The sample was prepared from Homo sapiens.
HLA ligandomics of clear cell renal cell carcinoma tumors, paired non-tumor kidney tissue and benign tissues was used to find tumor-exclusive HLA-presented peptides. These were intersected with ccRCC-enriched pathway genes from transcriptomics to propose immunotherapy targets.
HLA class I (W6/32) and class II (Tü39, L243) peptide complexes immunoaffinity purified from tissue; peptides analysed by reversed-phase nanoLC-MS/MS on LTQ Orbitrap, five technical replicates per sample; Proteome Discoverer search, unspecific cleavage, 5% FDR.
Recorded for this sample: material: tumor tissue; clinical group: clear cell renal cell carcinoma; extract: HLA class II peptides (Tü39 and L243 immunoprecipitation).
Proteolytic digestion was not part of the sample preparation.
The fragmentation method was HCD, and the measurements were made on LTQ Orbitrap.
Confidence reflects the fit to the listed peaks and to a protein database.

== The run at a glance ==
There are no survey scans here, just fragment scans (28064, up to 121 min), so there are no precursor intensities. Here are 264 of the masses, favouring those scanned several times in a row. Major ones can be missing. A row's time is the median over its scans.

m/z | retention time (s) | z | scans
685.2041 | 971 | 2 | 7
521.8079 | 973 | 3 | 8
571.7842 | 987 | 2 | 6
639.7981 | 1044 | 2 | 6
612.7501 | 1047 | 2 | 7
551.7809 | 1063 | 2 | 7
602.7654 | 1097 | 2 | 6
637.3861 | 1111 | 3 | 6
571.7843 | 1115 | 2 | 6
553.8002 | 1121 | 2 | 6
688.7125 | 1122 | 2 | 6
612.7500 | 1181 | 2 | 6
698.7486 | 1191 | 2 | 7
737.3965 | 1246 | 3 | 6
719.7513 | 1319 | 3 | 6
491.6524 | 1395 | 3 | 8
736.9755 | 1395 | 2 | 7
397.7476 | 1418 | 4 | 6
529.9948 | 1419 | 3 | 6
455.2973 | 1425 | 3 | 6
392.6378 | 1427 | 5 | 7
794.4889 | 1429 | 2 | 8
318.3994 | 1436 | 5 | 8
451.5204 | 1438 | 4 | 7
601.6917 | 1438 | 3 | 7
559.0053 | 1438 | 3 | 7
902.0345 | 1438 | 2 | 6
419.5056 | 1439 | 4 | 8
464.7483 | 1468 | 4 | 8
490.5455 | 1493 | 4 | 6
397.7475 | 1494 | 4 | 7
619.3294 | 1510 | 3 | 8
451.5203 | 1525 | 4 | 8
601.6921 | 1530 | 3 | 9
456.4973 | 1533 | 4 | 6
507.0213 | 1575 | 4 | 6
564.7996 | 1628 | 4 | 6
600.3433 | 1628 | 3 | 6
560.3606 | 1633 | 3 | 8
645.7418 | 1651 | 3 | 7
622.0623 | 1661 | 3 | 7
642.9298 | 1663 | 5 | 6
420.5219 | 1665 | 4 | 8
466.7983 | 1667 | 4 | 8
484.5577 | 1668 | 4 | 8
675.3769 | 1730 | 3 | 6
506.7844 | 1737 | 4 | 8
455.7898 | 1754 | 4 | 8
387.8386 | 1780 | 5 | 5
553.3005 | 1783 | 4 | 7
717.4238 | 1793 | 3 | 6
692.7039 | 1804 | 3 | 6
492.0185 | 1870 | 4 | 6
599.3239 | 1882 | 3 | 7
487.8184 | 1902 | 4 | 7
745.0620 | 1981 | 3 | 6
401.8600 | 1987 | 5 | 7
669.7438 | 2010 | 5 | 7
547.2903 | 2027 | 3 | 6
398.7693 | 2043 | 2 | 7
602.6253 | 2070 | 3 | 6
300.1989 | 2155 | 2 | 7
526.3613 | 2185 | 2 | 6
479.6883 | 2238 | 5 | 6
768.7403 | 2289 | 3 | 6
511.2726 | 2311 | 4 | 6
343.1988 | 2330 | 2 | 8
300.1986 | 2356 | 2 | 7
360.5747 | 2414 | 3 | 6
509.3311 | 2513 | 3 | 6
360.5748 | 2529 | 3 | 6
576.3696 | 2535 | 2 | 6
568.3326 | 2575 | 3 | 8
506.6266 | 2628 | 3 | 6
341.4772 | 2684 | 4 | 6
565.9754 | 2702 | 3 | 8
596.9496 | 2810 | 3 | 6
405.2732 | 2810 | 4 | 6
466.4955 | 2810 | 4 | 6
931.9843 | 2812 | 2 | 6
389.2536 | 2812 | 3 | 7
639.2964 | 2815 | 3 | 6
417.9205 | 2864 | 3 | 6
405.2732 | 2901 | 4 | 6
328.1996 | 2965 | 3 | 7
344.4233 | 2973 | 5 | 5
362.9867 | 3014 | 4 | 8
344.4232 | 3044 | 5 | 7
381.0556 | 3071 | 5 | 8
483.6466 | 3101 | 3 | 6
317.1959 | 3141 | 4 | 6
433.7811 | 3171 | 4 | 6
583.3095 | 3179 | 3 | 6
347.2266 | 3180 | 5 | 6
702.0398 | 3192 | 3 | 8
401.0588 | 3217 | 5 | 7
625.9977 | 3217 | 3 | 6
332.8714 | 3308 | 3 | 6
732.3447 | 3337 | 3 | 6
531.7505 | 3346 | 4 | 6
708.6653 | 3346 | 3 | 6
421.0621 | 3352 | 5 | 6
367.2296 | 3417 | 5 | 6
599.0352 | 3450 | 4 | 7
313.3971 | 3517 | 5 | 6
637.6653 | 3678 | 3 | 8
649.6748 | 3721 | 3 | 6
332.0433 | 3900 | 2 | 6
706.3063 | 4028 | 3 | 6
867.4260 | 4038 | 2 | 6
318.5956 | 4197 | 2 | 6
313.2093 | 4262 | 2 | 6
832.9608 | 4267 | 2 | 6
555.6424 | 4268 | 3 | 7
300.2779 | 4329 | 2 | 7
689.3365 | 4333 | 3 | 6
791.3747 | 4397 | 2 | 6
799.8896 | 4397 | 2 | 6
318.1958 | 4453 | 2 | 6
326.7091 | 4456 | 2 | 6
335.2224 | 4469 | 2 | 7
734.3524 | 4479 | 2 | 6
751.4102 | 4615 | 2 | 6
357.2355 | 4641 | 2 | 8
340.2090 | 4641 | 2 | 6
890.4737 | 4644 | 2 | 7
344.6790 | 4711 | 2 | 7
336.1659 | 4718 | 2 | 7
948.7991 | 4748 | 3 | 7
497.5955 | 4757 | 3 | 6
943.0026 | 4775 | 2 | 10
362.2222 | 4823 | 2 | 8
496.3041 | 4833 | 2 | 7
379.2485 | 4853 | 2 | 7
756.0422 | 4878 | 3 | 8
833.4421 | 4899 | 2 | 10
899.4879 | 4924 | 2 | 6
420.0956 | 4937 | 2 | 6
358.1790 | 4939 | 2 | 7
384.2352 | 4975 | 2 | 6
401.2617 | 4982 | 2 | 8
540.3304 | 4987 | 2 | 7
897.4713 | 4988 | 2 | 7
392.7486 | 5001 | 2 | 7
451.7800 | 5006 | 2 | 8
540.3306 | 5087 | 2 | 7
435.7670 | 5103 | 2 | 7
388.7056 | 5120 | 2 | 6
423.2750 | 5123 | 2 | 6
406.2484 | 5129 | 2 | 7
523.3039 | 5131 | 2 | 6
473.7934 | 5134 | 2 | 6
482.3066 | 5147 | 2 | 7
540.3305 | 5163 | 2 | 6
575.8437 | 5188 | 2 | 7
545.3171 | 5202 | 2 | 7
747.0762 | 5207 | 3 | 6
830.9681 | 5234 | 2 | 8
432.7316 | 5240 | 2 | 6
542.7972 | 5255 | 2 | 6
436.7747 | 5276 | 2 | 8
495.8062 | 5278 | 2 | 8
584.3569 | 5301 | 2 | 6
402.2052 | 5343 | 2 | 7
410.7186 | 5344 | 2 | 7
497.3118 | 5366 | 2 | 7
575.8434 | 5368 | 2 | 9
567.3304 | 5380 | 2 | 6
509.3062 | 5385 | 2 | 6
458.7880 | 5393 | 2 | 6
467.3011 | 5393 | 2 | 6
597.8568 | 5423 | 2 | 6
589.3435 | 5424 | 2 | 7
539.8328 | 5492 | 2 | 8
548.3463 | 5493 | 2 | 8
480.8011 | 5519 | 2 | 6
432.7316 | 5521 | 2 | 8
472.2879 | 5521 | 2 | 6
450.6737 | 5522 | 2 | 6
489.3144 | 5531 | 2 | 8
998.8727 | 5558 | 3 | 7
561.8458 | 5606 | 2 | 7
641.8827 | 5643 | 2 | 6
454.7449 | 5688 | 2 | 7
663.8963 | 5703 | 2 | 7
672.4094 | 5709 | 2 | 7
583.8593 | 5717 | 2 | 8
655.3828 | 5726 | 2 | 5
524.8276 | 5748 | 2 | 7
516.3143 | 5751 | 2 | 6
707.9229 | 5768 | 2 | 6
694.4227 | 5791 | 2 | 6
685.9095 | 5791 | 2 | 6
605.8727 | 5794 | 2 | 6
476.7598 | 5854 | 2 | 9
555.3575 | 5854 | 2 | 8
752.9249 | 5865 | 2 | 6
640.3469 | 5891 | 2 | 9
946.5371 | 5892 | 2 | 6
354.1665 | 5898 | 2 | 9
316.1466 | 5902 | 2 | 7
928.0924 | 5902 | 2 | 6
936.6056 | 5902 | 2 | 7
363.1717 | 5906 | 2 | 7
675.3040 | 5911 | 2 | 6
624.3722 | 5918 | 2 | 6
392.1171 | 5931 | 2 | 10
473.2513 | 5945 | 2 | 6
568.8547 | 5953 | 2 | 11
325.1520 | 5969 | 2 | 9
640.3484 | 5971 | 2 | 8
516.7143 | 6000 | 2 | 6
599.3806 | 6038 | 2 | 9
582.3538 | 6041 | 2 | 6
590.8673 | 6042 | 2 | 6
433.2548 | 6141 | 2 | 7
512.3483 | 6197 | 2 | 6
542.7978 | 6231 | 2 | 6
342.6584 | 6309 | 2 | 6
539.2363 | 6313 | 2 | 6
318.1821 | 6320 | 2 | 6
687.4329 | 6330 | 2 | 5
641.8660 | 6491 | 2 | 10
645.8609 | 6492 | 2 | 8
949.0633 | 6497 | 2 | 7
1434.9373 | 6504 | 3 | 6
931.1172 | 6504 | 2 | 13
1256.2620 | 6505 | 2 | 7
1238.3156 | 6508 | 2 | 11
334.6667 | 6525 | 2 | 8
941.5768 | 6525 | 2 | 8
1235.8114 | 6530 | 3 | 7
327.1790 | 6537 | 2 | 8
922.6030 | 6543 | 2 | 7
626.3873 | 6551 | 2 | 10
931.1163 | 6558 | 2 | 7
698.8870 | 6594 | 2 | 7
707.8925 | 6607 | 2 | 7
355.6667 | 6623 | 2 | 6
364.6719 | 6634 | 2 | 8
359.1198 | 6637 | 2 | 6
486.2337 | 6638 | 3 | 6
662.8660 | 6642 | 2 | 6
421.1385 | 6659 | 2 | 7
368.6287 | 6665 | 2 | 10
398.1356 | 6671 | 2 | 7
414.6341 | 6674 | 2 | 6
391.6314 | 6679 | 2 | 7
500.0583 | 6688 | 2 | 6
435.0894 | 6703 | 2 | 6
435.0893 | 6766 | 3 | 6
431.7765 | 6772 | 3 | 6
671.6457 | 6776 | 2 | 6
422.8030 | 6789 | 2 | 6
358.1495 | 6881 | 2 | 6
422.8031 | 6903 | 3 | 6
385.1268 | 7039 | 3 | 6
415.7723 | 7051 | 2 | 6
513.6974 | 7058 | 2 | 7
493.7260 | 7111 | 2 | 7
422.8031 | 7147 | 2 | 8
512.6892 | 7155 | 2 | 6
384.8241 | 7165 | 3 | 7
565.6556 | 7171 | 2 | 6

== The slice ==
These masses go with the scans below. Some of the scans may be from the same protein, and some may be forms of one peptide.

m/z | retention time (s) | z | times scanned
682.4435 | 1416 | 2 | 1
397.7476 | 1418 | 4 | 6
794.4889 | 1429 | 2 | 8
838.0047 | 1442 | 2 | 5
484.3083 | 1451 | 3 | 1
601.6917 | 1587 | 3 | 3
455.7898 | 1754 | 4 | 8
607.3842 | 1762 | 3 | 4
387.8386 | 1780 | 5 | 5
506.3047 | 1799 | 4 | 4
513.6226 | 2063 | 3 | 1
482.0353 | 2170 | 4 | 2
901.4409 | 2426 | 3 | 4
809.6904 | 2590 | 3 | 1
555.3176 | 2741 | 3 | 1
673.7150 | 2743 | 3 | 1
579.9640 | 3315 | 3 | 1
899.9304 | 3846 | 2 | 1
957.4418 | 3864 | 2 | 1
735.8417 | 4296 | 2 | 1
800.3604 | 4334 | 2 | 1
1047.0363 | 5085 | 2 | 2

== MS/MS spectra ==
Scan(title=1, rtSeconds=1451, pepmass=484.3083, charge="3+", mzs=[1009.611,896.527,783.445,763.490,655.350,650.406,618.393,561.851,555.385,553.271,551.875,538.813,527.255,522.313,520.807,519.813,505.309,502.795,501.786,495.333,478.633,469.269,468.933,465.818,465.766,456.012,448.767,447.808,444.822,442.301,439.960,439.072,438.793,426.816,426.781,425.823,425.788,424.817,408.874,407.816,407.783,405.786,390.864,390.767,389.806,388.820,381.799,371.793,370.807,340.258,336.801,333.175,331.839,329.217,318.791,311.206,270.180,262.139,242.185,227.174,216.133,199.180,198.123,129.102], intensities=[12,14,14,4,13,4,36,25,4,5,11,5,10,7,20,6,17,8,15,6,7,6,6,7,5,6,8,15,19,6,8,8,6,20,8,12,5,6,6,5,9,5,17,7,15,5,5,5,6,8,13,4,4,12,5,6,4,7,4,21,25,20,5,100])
First choice: SKIIIIKKGHAKD
Posterior probability: 99%
Ion assignments: y11++ (618.393); y10++ (561.851); b2+ (216.133); y9++ (505.309); y7+ (783.445); y8+ (896.527); y6+ (655.350); y9+ (1009.611); b3+ (329.217); y5+ (527.255); internal III (340.258); y8++ (448.767); y2+ (262.139); p-NH3+++ (478.633); b4+ (442.301); b3-H2O+ (311.206); b2-H2O+ (198.123); b5+ (555.385); y3+ (333.175)

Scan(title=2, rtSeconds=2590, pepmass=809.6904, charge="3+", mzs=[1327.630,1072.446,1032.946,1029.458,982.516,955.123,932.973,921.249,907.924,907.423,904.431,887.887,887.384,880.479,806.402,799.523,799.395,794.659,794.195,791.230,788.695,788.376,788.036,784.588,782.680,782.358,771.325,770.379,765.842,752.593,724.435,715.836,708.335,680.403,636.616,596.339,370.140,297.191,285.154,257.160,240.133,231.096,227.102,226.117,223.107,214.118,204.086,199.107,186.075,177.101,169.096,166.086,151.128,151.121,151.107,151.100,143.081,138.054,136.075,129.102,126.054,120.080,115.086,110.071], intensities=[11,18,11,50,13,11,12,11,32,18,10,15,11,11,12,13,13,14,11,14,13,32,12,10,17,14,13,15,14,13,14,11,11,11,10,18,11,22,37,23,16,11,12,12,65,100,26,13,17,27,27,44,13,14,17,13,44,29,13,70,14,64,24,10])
First choice: AAAAPAKVEAKEESEESDEDM(ox)GF
Posterior probability: 90%
Ion assignments: b3+ (214.118); y2+ (223.107); Imm-F (120.080); b20++ (1029.458); b2+ (143.081); y1+ (166.086); b4+ (285.154); b18++ isotope (907.924); a2+ (115.086); a4+ (257.160); internal PAK (297.191); internal PAKVEA (596.339); b18++ (907.423); internal AAP (240.133); b16++ (806.402); b8+ (680.403); y3+ (370.140); b10+ (880.479)

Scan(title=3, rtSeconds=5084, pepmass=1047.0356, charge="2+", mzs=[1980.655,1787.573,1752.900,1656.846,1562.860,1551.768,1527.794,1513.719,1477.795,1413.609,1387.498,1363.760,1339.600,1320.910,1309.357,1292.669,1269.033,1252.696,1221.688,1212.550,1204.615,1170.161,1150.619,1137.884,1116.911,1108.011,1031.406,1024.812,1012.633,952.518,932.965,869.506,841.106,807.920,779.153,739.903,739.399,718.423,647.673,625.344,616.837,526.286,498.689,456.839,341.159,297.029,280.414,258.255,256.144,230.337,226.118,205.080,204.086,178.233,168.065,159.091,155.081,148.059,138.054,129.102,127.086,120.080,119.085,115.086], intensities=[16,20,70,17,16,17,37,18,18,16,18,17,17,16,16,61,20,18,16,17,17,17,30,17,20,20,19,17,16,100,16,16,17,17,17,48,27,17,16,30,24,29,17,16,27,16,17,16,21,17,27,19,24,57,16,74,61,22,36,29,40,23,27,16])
First choice: GPWPQGATLRLDPTVLDAGE
Posterior probability: 90%
Ion assignments: Imm-W (159.091); y17+ (1752.900); b2+ (155.081); b12+ (1292.669); a2+ (127.086); y15+ (1527.794); internal PTVLD (526.286); b3+ (341.159); y1+ (148.059); y2+ (205.080)

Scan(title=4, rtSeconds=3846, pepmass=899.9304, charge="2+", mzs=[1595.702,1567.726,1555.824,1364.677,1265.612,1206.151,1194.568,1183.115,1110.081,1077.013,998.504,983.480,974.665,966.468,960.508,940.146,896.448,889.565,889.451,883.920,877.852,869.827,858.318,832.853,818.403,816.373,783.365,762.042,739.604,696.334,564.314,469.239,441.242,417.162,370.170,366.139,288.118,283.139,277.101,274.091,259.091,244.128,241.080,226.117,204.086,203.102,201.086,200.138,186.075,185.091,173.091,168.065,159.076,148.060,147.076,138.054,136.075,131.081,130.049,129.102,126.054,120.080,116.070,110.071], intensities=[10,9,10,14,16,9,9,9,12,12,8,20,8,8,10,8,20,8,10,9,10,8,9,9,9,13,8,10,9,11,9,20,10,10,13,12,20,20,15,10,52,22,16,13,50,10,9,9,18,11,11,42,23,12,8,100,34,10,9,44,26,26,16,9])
First choice: AKYADFSISPNAVSAEE
Posterior probability: 99%
Ion assignments: y2-H2O+ (259.091); Imm-Y (136.075); Imm-F (120.080); b8+ (896.448); b9+ (983.480); internal SAE (288.118); internal PNAVS (469.239); internal PNA (283.139); b12+ (1265.612); y2+ (277.101); b13+ (1364.677); internal SPNA (370.170); y8+ (816.373); y1+ (148.060); b6+ (696.334); y4-H2O+ (417.162); b2+ (200.138); y1-H2O+ (130.049); b11+ (1194.568); b7+ (783.365)

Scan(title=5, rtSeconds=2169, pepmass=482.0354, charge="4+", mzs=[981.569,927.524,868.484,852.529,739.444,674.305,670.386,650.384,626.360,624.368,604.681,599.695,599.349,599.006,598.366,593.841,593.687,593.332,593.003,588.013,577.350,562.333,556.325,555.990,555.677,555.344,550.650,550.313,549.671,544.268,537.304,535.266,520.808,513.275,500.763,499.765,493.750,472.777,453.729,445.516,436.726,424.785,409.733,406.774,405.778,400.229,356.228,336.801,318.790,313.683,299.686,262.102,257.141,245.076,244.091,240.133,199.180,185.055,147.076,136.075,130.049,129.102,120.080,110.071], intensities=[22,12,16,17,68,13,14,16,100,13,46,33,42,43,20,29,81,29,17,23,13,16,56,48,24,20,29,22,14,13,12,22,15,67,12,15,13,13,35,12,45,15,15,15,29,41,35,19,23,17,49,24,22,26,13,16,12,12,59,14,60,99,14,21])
First choice: IQRDILLEKKKVAQDQ
Posterior probability: 99%
Ion assignments: b5+ (626.360); b15+++ (593.687); b6+ (739.444); b4+ (513.275); y1-NH3+ (130.049); y1+ (147.076); y15+++ (604.681); y10++ (593.841); y2-NH3+ (245.076); y2+ (262.102); b8+ (981.569); b4++ (257.141); a5+ (598.366); b5++ (313.683); b7+ (852.529); y11++ (650.384); y8++ (472.777); y2-H2O+ (244.091); y9++ (537.304); y8-NH3+ (927.524)

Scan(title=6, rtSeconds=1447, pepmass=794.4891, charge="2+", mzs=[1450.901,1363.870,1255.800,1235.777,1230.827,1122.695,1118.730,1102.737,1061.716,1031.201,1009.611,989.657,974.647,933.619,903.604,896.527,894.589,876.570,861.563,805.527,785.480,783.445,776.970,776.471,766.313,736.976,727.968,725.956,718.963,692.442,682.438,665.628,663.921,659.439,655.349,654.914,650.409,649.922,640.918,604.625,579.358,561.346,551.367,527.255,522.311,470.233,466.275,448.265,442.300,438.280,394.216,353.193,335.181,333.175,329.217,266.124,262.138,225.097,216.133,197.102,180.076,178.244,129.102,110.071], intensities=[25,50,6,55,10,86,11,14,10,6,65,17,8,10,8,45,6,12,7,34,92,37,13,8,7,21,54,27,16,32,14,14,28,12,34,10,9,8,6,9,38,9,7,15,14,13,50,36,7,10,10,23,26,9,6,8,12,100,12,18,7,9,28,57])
Compared with scan 1, the neutral mass is about 137.06 Da heavier. Shared peaks include scan 1's y2+, y3+, y5+, y6+, y7+, y8+ and y9+. Moved by the same mass: that scan's b2+ to 353.193 (b3+ here), b3+ to 466.275 (b4+ here), b4+ to 579.358 (b5+ here), b5+ to 692.442 (b6+ here).
First choice: HSKIIIIKKGHAKD
Posterior probability: 99%
Ion assignments: b2+ (225.097); p-H2O++ (785.480); y10+ (1122.695); y9+ (1009.611); Imm-H (110.071); y11+ (1235.777); b13++ (727.968); y12+ (1363.870); b4+ (466.275); y8+ (896.527); b5+ (579.358); y7+ (783.445); b4-H2O+ (448.265); y6+ (655.349); b7+ (805.527); b6+ (692.442); b12++ (663.921); y13++ (725.956); b3-H2O+ (335.181); y13+ (1450.901); b3+ (353.193); a2+ (197.102); b13-H2O++ (718.963); y5+ (527.255); y12++ (682.438); y4+ (470.233); y2+ (262.138); internal SK (216.133); b10+ (1118.730); b9+ (1061.716); b12-H2O++ (654.914); b8+ (933.619); a4+ (438.280); internal KGHA (394.216); b5-H2O+ (561.346); y3+ (333.175); internal GHA (266.124); a5+ (551.367); internal SKII (442.300); internal SKI (329.217); b11+ (1255.800)

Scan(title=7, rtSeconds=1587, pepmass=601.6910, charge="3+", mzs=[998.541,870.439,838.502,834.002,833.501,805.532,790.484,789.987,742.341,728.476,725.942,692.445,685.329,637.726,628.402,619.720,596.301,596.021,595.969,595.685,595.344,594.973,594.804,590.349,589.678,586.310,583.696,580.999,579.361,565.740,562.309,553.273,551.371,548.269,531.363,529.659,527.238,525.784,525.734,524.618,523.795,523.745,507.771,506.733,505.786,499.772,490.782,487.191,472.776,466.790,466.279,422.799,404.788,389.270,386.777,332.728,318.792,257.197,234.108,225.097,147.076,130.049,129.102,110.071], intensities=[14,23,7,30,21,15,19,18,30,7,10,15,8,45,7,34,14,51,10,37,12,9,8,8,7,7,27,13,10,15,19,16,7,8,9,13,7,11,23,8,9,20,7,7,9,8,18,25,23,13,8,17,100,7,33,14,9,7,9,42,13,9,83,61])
Compared with scan 6, the neutral mass is about 215.09 Da heavier. The peaks in common include that scan's b2+, b4+, b5+, b6+ and b7+. Shifted by that mass: that scan's y3+ to 548.269 (y5+ here), y4+ to 685.329 (y6+ here), y5+ to 742.341 (y7+ here), y6+ to 870.439 (y8+ here), y7+ to 998.541 (y9+ here).
First choice: HSKIIIIKKGHAKDSQ
Posterior probability: 99%
Ion assignments: Imm-H (110.071); p-NH3+++ (596.021); b2+ (225.097); p-H2O+++ (595.685); y15++ isotope (834.002); y7+ (742.341); y8+ (870.439); y15++ (833.501); y14++ isotope (790.484); y14++ (789.987); b6+ (692.445); b7+ (805.532); y9+ (998.541); y1+ (147.076); b5+ (579.361); y13++ (725.942); y1-NH3+ (130.049); b9++ (531.363); y2+ (234.108); y6+ (685.329); y9++ (499.772); y5+ (548.269); b4+ (466.279); b11++ (628.402); b10-NH3++ (551.371)

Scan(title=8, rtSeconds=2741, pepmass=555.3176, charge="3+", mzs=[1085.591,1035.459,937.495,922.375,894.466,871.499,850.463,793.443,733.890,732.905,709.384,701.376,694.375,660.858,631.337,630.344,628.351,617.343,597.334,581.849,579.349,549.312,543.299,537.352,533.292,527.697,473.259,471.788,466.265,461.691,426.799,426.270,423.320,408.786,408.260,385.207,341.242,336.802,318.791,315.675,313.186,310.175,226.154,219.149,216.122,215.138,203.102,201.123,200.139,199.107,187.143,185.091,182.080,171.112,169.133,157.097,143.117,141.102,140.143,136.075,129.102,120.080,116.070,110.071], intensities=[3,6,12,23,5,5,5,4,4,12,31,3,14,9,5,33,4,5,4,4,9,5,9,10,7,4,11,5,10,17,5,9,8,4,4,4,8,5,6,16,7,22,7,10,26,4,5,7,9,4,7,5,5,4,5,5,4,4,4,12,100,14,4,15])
First choice: AKTKGLQSGVDIGVKY
Posterior probability: 99%
Ion assignments: y2+ (310.175); y6+ (694.375); y9+ (937.495); Imm-Y (136.075); y14++ (732.905); y4+ (466.265); y5+ (579.349); b11++ (543.299); b2+ (200.139); y1+ (182.080); y8+ (850.463); b9+ (871.499); p-H2O+++ (549.312); y7+ (793.443); b13++ (628.351); internal GVDI (385.207); b11+ (1085.591)

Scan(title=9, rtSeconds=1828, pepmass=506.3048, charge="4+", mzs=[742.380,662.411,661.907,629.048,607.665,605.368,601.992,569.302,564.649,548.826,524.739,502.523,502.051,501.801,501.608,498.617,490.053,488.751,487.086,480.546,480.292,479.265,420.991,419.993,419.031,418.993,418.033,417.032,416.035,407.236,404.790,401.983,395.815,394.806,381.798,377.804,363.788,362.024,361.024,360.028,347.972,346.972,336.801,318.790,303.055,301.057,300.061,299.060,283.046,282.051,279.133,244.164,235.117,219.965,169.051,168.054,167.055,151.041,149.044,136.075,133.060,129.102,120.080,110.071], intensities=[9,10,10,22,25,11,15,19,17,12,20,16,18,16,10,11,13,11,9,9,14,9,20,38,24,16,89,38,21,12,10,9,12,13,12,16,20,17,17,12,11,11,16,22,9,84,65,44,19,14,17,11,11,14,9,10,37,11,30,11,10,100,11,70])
First choice: HPLHSKIIIIKKGHAKDS
Posterior probability: 90%
Ion assignments: Imm-H (110.071); y17+++ (629.048); p-NH3++++ (502.051); y5++ (279.133); p-H2O++++ (501.801); b7++ (407.236); y10++ (548.826); b2+ (235.117); y11++ (605.368); y12++ isotope (662.411); y12++ (661.907); y7+ (742.380)

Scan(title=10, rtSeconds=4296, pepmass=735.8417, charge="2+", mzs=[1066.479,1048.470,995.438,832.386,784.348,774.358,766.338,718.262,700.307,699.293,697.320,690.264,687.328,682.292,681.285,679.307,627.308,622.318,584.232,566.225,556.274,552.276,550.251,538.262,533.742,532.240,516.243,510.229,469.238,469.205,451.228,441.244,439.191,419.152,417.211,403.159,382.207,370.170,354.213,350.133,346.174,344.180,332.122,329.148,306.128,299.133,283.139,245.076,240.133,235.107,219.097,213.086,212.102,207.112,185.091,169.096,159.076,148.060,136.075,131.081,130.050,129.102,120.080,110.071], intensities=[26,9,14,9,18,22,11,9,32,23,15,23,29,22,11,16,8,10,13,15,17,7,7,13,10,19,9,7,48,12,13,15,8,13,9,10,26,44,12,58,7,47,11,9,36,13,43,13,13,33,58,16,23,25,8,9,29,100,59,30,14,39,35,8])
First choice: YADFSISPNAVSAE
Posterior probability: 99%
Ion assignments: y1+ (148.060); Imm-Y (136.075); y2+ (219.097); b3+ (350.133); internal PNAVS (469.238); internal SPNA (370.170); internal PNA (283.139); y3+ (306.128); Imm-F (120.080); b2+ (235.107); internal SA-CO (131.081); internal SA (159.076); y7+ (687.328); b10+ (1066.479); internal PNAV (382.207); a2+ (207.112); internal PN (212.102); y8+ (774.358); b7+ (784.348); b6-H2O+ (679.307); b6+ (697.320); b5-H2O+ (566.225); y1-H2O+ (130.050); b9+ (995.438); internal SPN (299.133); b5+ (584.232); b7-H2O+ (766.338); b3-H2O+ (332.122); b10-H2O+ (1048.470); internal SP (185.091)

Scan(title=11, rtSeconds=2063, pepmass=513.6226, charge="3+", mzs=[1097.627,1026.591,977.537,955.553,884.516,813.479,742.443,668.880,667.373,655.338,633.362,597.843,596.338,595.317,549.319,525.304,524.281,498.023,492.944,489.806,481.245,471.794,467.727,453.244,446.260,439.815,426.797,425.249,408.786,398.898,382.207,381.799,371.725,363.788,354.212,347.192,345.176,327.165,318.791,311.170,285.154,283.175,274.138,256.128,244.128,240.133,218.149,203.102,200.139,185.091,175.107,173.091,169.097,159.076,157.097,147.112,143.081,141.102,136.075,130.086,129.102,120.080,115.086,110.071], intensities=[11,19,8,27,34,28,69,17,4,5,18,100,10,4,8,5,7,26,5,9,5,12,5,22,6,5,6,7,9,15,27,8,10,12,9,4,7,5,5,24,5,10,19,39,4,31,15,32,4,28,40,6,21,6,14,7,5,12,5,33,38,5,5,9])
First choice: TTAAPAAAAAPAKVEAK
Posterior probability: 99%
Ion assignments: y13++ (597.843); y7+ (742.443); a2+ (175.107); b3-H2O+ (256.128); y1-H2O+ (129.102); y9+ (884.516); y1-NH3+ (130.086); b2+ (203.102); internal AAP (240.133); b2-H2O+ (185.091); y8+ (813.479); y10+ (955.553); internal PAAAA (382.207); internal AAPA (311.170); internal PAAAAA (453.244); internal AP (169.097); y11+ (1026.591); b3+ (274.138); y14++ (633.362); y15++ (668.880); y2+ (218.149); internal AP-CO (141.102); y12+ (1097.627); y7++ (371.725); internal PAKVEA (596.338); y12++ (549.319); b4+ (345.176); y1+ (147.112); internal TA (173.091); y4+ (446.260); internal AA-CO (115.086); internal PAKVE (525.304); internal AAAA (285.154); b4-H2O+ (327.165); internal AA (143.081); b8+ (655.338); internal TAA (244.128); y3+ (347.192); y2-H2O+ (200.139)

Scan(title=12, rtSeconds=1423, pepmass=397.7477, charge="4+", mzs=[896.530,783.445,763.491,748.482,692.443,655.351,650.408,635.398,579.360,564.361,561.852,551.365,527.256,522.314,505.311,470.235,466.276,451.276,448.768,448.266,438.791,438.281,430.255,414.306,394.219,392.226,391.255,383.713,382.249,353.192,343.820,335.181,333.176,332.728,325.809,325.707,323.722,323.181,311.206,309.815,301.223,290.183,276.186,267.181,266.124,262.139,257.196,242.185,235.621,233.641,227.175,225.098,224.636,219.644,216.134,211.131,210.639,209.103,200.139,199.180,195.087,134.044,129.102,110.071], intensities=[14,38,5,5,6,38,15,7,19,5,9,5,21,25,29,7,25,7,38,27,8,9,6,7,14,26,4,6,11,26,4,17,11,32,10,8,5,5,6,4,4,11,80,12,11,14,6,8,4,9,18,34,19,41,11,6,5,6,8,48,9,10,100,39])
Same neutral mass as scan 6, in a different charge state and at about the same time. Recurring here: scan 6's b6+, y2+, y3+, y4+, y5+, y6+, y7+ and y8+.
First choice: HSKIIIIKKGHAKD
Posterior probability: 99%
Ion assignments: internal II-CO (199.180); Imm-H (110.071); y6+ (655.351); y7+ (783.445); y8++ (448.768); b2+ (225.098); y9++ (505.311); b4-H2O+ (448.266); y7++ (392.226); b3+ (353.192); b4+ (466.276); y5+ (527.256); b4-H2O++ (224.636); b5+ (579.360); internal II (227.175); b3-H2O+ (335.181); y2+ (262.139); internal KGHA (394.219); y8+ (896.530); b5++ (290.183); internal GHA (266.124); y3+ (333.176); internal SK (216.134); y1+ (134.044); a4+ (438.281); internal GH (195.087); y10++ (561.852); b4++ (233.641); internal KI (242.185); internal AK (200.139); y4+ (470.235); internal KKGH (451.276); b6+ (692.443); internal KK (257.196); y7-NH3++ (383.713); internal HA (209.103); internal KGH (323.181); b10-NH3++ (551.365); y4++ (235.621)

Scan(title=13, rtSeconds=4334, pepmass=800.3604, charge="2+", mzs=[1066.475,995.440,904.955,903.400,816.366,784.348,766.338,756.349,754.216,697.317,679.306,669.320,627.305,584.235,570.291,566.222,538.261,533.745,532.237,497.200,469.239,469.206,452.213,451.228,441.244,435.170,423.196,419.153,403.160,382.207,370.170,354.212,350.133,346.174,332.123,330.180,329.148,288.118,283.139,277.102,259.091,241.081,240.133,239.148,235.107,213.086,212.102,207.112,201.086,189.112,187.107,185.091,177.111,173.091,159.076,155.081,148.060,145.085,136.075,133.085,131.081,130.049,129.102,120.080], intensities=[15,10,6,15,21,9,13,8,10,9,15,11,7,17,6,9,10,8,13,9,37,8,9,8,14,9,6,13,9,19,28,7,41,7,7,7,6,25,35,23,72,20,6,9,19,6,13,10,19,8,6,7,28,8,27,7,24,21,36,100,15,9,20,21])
Relative to scan 10, the neutral mass is about 129.04 Da heavier. Shared peaks include that scan's b2+, b3+, b5+, b6+, b7+, b9+, b10+ and y1+. Shifted by that mass: scan 10's y3+ to 435.170 (y4+ here), y7+ to 816.366 (y8+ here), y8+ to 903.400 (y9+ here).
First choice: YADFSISPNAVSAEE
Posterior probability: 99%
Ion assignments: y2-H2O+ (259.091); b3+ (350.133); internal PNAVS (469.239); Imm-Y (136.075); internal PNA (283.139); internal SPNA (370.170); internal SAE (288.118); y1+ (148.060); y2+ (277.102); y8+ (816.366); Imm-F (120.080); b2+ (235.107); internal PNAV (382.207); b5+ (584.235); b10+ (1066.475); b6-H2O+ (679.306); y9+ (903.400); b7-H2O+ (766.338); a6+ (669.320); b9+ (995.440); a2+ (207.112); y1-H2O+ (130.049); y4+ (435.170); b7+ (784.348); b4+ (497.200); b6+ (697.317); b5-H2O+ (566.222); a7+ (756.349); a4+ (469.206); b3-H2O+ (332.123)

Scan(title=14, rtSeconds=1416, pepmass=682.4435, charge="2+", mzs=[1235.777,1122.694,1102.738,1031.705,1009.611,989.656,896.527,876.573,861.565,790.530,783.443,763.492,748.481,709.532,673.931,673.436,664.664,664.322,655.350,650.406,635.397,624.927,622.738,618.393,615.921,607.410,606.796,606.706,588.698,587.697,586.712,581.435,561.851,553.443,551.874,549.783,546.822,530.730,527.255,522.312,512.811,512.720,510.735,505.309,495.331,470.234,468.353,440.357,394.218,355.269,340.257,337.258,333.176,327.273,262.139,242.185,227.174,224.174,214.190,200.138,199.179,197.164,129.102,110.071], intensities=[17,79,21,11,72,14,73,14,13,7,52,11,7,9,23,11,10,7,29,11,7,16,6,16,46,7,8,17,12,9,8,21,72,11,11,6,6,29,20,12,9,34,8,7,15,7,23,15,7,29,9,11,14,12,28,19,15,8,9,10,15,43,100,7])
Compared with scan 1, the neutral mass is about 87.03 Da lighter. The peaks in common include scan 1's y5+, y6+, y7+, y8+, y9+, y9++, y10++ and y11++. Shifted by that mass: that scan's b3+ to 242.185 (b2+ here), b4+ to 355.269 (b3+ here), b5+ to 468.353 (b4+ here).
First choice: KIIIIKKGHAKD
Posterior probability: 99%
Ion assignments: y10+ (1122.694); y8+ (896.527); y9+ (1009.611); y10++ (561.851); y7+ (783.443); b11++ (615.921); b3+ (355.269); y6+ (655.350); y2+ (262.139); b4+ (468.353); p-NH3++ (673.931); b5+ (581.435); b10+ (1102.738); y5+ (527.255); b2+ (242.185); y11+ (1235.777); y11++ (618.393); a4+ (440.357); internal II-CO (199.179); internal II (227.174); y3+ (333.176); a3+ (327.273); b3-H2O+ (337.258); p-H2O++ (673.436); b9+ (1031.705); b10++ (551.874); a5+ (553.443); internal AK (200.138); a2+ (214.190); internal III (340.257); b6+ (709.532); b2-H2O+ (224.174); y9++ (505.309); Imm-H (110.071); internal KGHA (394.218); b11-NH3++ (607.410); y4+ (470.234)

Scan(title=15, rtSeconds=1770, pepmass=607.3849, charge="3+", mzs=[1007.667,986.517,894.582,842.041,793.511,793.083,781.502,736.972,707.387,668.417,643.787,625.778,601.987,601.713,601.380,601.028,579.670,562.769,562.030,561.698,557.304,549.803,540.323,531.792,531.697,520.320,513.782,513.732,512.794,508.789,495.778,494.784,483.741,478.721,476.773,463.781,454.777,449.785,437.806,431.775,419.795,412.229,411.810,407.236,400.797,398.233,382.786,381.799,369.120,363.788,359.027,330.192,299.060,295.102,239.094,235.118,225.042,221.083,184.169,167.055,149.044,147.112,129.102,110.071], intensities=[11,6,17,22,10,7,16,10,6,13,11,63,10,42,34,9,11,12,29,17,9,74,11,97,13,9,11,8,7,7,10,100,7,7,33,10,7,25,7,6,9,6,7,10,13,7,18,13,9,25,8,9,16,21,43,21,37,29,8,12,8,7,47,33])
Against scan 9, this peptide measures about 202.06 Da lighter. Recurring here: that scan's b2+ and b7++. Moved by the same mass, divided by the ion's charge: scan 9's y7+ to 540.323 (y5+ here), y17+++ to 561.698 (y15+++ here).
First choice: HPLHSKIIIIKKGHAK
Posterior probability: 99%
Ion assignments: y1-H2O+ (129.102); p-H2O+++ isotope (601.713); p-H2O+++ (601.380); Imm-H (110.071); y15+++ isotope (562.030); y15++ (842.041); b2+ (235.118); y8+ (894.582); y15+++ (561.698); y7+ (781.502); y6+ (668.417); y5+ (540.323); y9+ (1007.667); y14++ (793.511); b8++ (463.781); b7++ (407.236); y13++ (736.972); b3-H2O+ (330.192); b9++ (520.320); b8-H2O++ (454.777); y1+ (147.112); b7-H2O++ (398.233); y4+ (412.229)

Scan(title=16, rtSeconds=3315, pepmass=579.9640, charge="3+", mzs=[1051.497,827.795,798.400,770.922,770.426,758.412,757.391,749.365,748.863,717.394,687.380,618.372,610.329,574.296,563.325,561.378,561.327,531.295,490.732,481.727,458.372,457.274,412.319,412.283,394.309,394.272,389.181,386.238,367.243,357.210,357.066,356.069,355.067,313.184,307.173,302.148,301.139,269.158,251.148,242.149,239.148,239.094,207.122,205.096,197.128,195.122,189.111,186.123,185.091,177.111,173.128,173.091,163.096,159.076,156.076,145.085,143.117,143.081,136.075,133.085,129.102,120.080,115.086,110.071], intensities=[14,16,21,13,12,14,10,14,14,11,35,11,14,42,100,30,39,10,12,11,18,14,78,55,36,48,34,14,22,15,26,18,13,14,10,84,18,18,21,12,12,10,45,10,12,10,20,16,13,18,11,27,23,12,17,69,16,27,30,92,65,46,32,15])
First choice: AAVFRSM(ox)NSALGKSPW
Posterior probability: 99%
Ion assignments: y2+ (302.148); Imm-F (120.080); y5+ (574.296); y6+ (687.380); y3+ (389.181); a2+ (115.086); b2+ (143.081); y14++ (798.400); y7+ (758.412); b10+ (1051.497); y13++ isotope (749.365); internal LGKS (386.238); y13++ (748.863); internal KSP (313.184); b9++ (490.732); b3+ (242.149); b9-H2O++ (481.727); y1+ (205.096)

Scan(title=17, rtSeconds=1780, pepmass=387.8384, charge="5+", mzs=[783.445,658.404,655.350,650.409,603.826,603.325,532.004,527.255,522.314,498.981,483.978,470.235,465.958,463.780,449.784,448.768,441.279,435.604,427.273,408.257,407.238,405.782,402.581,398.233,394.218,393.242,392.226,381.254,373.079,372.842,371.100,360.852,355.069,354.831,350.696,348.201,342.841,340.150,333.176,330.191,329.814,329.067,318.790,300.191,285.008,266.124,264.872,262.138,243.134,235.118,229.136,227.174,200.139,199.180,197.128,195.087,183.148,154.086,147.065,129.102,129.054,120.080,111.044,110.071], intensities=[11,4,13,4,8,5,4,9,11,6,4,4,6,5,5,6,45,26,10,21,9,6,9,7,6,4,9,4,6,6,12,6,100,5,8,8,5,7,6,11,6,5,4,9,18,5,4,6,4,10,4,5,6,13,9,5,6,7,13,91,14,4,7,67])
Relative to scan 9, this peptide measures about 87.03 Da lighter. Shared peaks include that scan's b2+ and b7++. Shifted by that mass: that scan's y7+ to 655.350 (y6+ here).
First choice: HPLHSKIIIIKKGHAKD
Posterior probability: 99%
Ion assignments: Imm-H (110.071); y6+ (655.350); y7+ (783.445); b3-H2O+ (330.191); b2+ (235.118); y5+ (527.255); y7++ (392.226); b7++ (407.238); b3+ (348.201); b6++ (350.696); b7-H2O++ (398.233); internal KGHA (394.218); y8++ (448.768); y2+ (262.138); y3+ (333.176); internal GHA (266.124); b8++ (463.780); y4+ (470.235); b4++ (243.134)

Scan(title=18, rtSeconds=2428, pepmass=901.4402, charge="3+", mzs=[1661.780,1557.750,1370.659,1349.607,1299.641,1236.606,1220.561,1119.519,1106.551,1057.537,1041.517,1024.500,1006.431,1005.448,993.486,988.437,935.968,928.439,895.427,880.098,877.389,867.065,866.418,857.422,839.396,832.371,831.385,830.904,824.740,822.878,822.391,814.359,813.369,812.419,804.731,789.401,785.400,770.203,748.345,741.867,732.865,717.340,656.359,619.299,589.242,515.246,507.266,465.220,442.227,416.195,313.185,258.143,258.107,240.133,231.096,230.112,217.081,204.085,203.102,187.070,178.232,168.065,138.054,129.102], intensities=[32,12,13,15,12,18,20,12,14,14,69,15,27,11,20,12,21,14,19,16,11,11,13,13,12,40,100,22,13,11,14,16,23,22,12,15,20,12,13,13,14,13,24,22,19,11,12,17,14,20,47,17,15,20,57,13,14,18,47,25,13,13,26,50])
First choice: ETQETKDLSM(ox)STRSLKFGRQTGGE
Posterior probability: 60%
Alternatives: something unlisted (40%)
Ion assignments: b2+ (231.096); a2+ (203.102); b7+ (832.371); y2-H2O+ (187.070); y17++ (935.968); y18++ (993.486); p-H2O+++ (895.427); b5+ (589.242); y22++ (1236.606); p-CH4SO+++ (880.098); b7-H2O+ (814.359); y19++ (1057.537); b19++ (1106.551); y22+++ (824.740); b6+ (717.340)

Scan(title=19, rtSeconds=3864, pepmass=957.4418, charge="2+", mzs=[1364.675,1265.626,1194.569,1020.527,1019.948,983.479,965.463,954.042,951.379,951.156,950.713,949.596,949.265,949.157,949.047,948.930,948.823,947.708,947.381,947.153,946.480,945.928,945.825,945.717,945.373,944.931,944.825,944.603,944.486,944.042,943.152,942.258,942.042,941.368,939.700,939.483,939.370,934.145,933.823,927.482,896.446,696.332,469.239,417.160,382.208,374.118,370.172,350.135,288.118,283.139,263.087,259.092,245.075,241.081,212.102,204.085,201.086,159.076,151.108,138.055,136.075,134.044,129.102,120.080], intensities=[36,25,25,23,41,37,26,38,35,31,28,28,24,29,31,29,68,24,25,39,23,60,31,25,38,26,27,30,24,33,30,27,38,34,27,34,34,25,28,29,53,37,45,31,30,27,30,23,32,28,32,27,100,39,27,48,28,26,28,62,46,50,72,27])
Relative to scan 4, this peptide measures about 115.02 Da heavier. Recurring here: scan 4's b6+, b8+, b9+, b11+ and b13+. Moved by the same mass: scan 4's y1+ to 263.087 (y2+ here).
First choice: AKYADFSISPNAVSAEED
Posterior probability: 90%
Ion assignments: y2-H2O+ (245.075); b8+ (896.446); y1+ (134.044); Imm-Y (136.075); internal PNAVS (469.239); b6+ (696.332); b9+ (983.479); b13+ (1364.675); y2+ (263.087); internal SAE (288.118); internal SAEE (417.160); internal SPNA (370.172); internal PNAV (382.208); p-NH3++ (948.930); internal PNA (283.139); Imm-F (120.080); y3-H2O+ (374.118); b9-H2O+ (965.463); b11+ (1194.569); internal YAD (350.135)

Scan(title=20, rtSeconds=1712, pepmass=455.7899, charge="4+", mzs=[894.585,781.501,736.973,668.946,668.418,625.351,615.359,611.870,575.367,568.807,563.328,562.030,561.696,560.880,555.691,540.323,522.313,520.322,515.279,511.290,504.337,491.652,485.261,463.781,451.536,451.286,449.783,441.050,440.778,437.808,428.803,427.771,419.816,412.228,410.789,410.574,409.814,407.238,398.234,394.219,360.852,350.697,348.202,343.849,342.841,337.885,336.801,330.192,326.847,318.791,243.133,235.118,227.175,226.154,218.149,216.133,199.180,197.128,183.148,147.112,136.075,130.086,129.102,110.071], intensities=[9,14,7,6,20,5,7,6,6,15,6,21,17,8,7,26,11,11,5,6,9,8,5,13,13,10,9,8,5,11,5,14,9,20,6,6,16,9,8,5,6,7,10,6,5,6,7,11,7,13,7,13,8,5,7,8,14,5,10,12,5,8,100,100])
The same neutral mass as scan 15, in a different charge state. The peaks in common include that scan's y1+, y4+, y5+, y6+, y7+, y8+, y13++ and y15+++.
First choice: HPLHSKIIIIKKGHAK
Posterior probability: 99%
Ion assignments: y1-H2O+ (129.102); Imm-H (110.071); y5+ (540.323); y15+++ isotope (562.030); y6+ (668.418); y4+ (412.228); y15+++ (561.696); internal II-CO (199.180); y7+ (781.501); b2+ (235.118); b8++ (463.781); p-NH3++++ (451.536); y1+ (147.112); b9++ (520.322); b3-H2O+ (330.192); p-H2O++++ (451.286); b3+ (348.202); y8+ (894.585); y9++ (504.337); b7++ (407.238); internal SK (216.133); b7-H2O++ (398.234); y13+++ (491.652); y10++ (560.880); internal II (227.175); y1-NH3+ (130.086); b6++ (350.697); y13++ (736.973); b4++ (243.133); y2+ (218.149); internal PLHSK (563.328); y4-H2O+ (394.219); b4+ (485.261)

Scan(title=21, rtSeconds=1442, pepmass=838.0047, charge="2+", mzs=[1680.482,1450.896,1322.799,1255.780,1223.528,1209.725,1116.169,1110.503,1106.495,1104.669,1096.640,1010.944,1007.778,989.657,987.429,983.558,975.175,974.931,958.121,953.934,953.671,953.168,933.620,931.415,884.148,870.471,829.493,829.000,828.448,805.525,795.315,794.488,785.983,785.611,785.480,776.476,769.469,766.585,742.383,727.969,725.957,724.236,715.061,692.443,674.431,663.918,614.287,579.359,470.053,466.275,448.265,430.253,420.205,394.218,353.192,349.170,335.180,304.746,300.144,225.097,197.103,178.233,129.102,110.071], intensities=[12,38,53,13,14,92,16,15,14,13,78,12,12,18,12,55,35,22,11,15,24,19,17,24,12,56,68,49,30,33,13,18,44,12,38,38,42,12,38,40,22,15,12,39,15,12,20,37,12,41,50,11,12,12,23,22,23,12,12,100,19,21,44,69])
Relative to scan 6, the neutral mass is about 87.03 Da heavier. The peaks in common include scan 6's b3+, b4+, b5+, b6+, b7+, b8+, b12++ and b13++. Shifted by that mass: that scan's y2+ to 349.170 (y3+ here), y3+ to 420.205 (y4+ here), y5+ to 614.287 (y6+ here), y6+ to 742.383 (y7+ here), y7+ to 870.471 (y8+ here).
First choice: HSKIIIIKKGHAKDS
Posterior probability: 99%
Ion assignments: b2+ (225.097); y11+ (1209.725); y10+ (1096.640); Imm-H (110.071); p-NH3++ (829.493); y8+ (870.471); y9+ (983.558); y12+ (1322.799); b4-H2O+ (448.265); p-H2O++ (829.000); b14++ isotope (785.983); y14++ (769.469); b4+ (466.275); b13++ (727.969); b6+ (692.443); y13+ (1450.896); b14-H2O++ (776.476); y7+ (742.383); b14++ (785.480); b5+ (579.359); b7+ (805.525); b3+ (353.192); b3-H2O+ (335.180); y3+ (349.170); y13++ (725.957); y6+ (614.287); a2+ (197.103); b8+ (933.620); b6-H2O+ (674.431); internal KGHA (394.218); y4+ (420.205); b12++ (663.918)

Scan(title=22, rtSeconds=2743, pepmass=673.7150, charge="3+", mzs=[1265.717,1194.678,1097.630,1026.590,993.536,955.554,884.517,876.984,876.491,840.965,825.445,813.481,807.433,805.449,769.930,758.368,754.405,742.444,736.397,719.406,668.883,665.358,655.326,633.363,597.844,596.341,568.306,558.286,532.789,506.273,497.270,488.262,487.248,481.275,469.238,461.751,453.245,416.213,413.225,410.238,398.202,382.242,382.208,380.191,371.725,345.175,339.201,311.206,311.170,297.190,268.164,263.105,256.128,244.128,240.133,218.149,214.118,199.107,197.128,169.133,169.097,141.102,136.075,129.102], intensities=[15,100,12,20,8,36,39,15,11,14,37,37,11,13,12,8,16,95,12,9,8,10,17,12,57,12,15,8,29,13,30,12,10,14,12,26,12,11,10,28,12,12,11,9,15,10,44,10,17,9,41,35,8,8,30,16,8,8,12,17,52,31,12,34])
Relative to scan 11, this peptide measures about 480.28 Da heavier. The peaks in common include that scan's y8+, y9+, y10+, y11+, y12+, y13++, y14++ and y15++. Shifted by that mass: scan 11's b3+ to 754.405 (b9+ here), b4+ to 825.445 (b10+ here).
First choice: APVAAATTAAPAAAAAPAKVEAK
Posterior probability: 80%
Alternatives: PAVAAATTAAPAAAAAPAKVEAK (20%)
The order of two neighbouring residues is in doubt.
Ion assignments for the leading candidate: y13+ (1194.678); y7+ (742.444); y13++ (597.844); b2+ (169.097); b4+ (339.201); b3+ (268.164); y9+ (884.517); b10+ (825.445); y8+ (813.481); y10+ (955.554); y1-H2O+ (129.102); a2+ (141.102); internal AAP (240.133); b5+ (410.238); y11+ (1026.590); internal PV-CO (169.133); internal AAPA (311.170); b9+ (754.405); y2+ (218.149); y7++ (371.725); y14+ (1265.717); b6+ (481.275); y19++ (840.965); y18++ (805.449); a5+ (382.242); internal PAKVEA (596.341); b9-H2O+ (736.397); y14++ (633.363); internal PV (197.128); internal PAAAAA (453.245); y17++ (769.930); y12+ (1097.630); b10-H2O+ (807.433); y20++ (876.491); internal PAAAA (382.208); internal AATT (345.175); a4+ (311.206); b8-H2O+ (665.358); y16++ (719.406); internal PAK (297.190); b12+ (993.536); y15++ (668.883); internal AAA (214.118); internal AAT (244.128)

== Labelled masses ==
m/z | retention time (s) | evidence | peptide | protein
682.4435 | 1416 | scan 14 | KIIIIKKGHAKD | IGFBP3
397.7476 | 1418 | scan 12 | HSKIIIIKKGHAKD | IGFBP3
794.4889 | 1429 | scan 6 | HSKIIIIKKGHAKD | IGFBP3
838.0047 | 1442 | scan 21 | HSKIIIIKKGHAKDS | IGFBP3
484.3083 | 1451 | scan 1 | SKIIIIKKGHAKD | IGFBP3
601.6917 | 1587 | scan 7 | HSKIIIIKKGHAKDSQ | IGFBP3
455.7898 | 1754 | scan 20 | HPLHSKIIIIKKGHAK | IGFBP3
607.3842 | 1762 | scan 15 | HPLHSKIIIIKKGHAK | IGFBP3
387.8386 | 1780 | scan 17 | HPLHSKIIIIKKGHAKD | IGFBP3
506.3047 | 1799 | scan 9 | HPLHSKIIIIKKGHAKDS | IGFBP3
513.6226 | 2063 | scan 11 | TTAAPAAAAAPAKVEAK | RPLP0 (or a close relative)
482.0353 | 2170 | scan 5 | IQRDILLEKKKVAQDQ | MAN1A1
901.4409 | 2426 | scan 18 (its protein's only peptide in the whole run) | ETQETKDLSM(ox)STRSLKFGRQTGGE (uncertain) | ZNF330, if the peptide is right (rests on one peptide)
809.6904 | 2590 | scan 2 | AAAAPAKVEAKEESEESDEDM(ox)GF | RPLP0 (or a close relative)
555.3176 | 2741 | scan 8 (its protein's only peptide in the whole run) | AKTKGLQSGVDIGVKY | CNN2 (rests on one peptide)
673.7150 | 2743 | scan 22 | APVAAATTAAPAAAAAPAKVEAK (uncertain) | RPLP0, if the peptide is right
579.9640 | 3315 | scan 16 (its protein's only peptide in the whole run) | AAVFRSM(ox)NSALGKSPW | AIMP2 (rests on one peptide)
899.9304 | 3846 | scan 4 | AKYADFSISPNAVSAEE | MFAP4
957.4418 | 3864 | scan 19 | AKYADFSISPNAVSAEED | MFAP4
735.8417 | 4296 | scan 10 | YADFSISPNAVSAE | MFAP4
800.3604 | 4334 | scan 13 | YADFSISPNAVSAEE | MFAP4
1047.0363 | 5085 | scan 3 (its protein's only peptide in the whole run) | GPWPQGATLRLDPTVLDAGE | CSPG4 (rests on one peptide)

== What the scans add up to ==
- Scans 1, 6, 7, 9, 12, 14, 15, 17, 20 and 21: 8 peptides of Insulin-like growth factor-binding protein 3 (IGFBP3, P17936). These scans cover residues 166-184 of its 291 residues.
- Scans 2 and 11: 2 peptides of Large ribosomal subunit protein uL10 (RPLP0, P05388). These scans cover residues 285-313 of its 317 residues. Each could also come from a close relative. Scan 22 may belong here too.
- Scans 4, 10, 13 and 19: 4 peptides of Microfibril-associated glycoprotein 4 (MFAP4, P55083). These scans cover residues 142-159 of its 255 residues.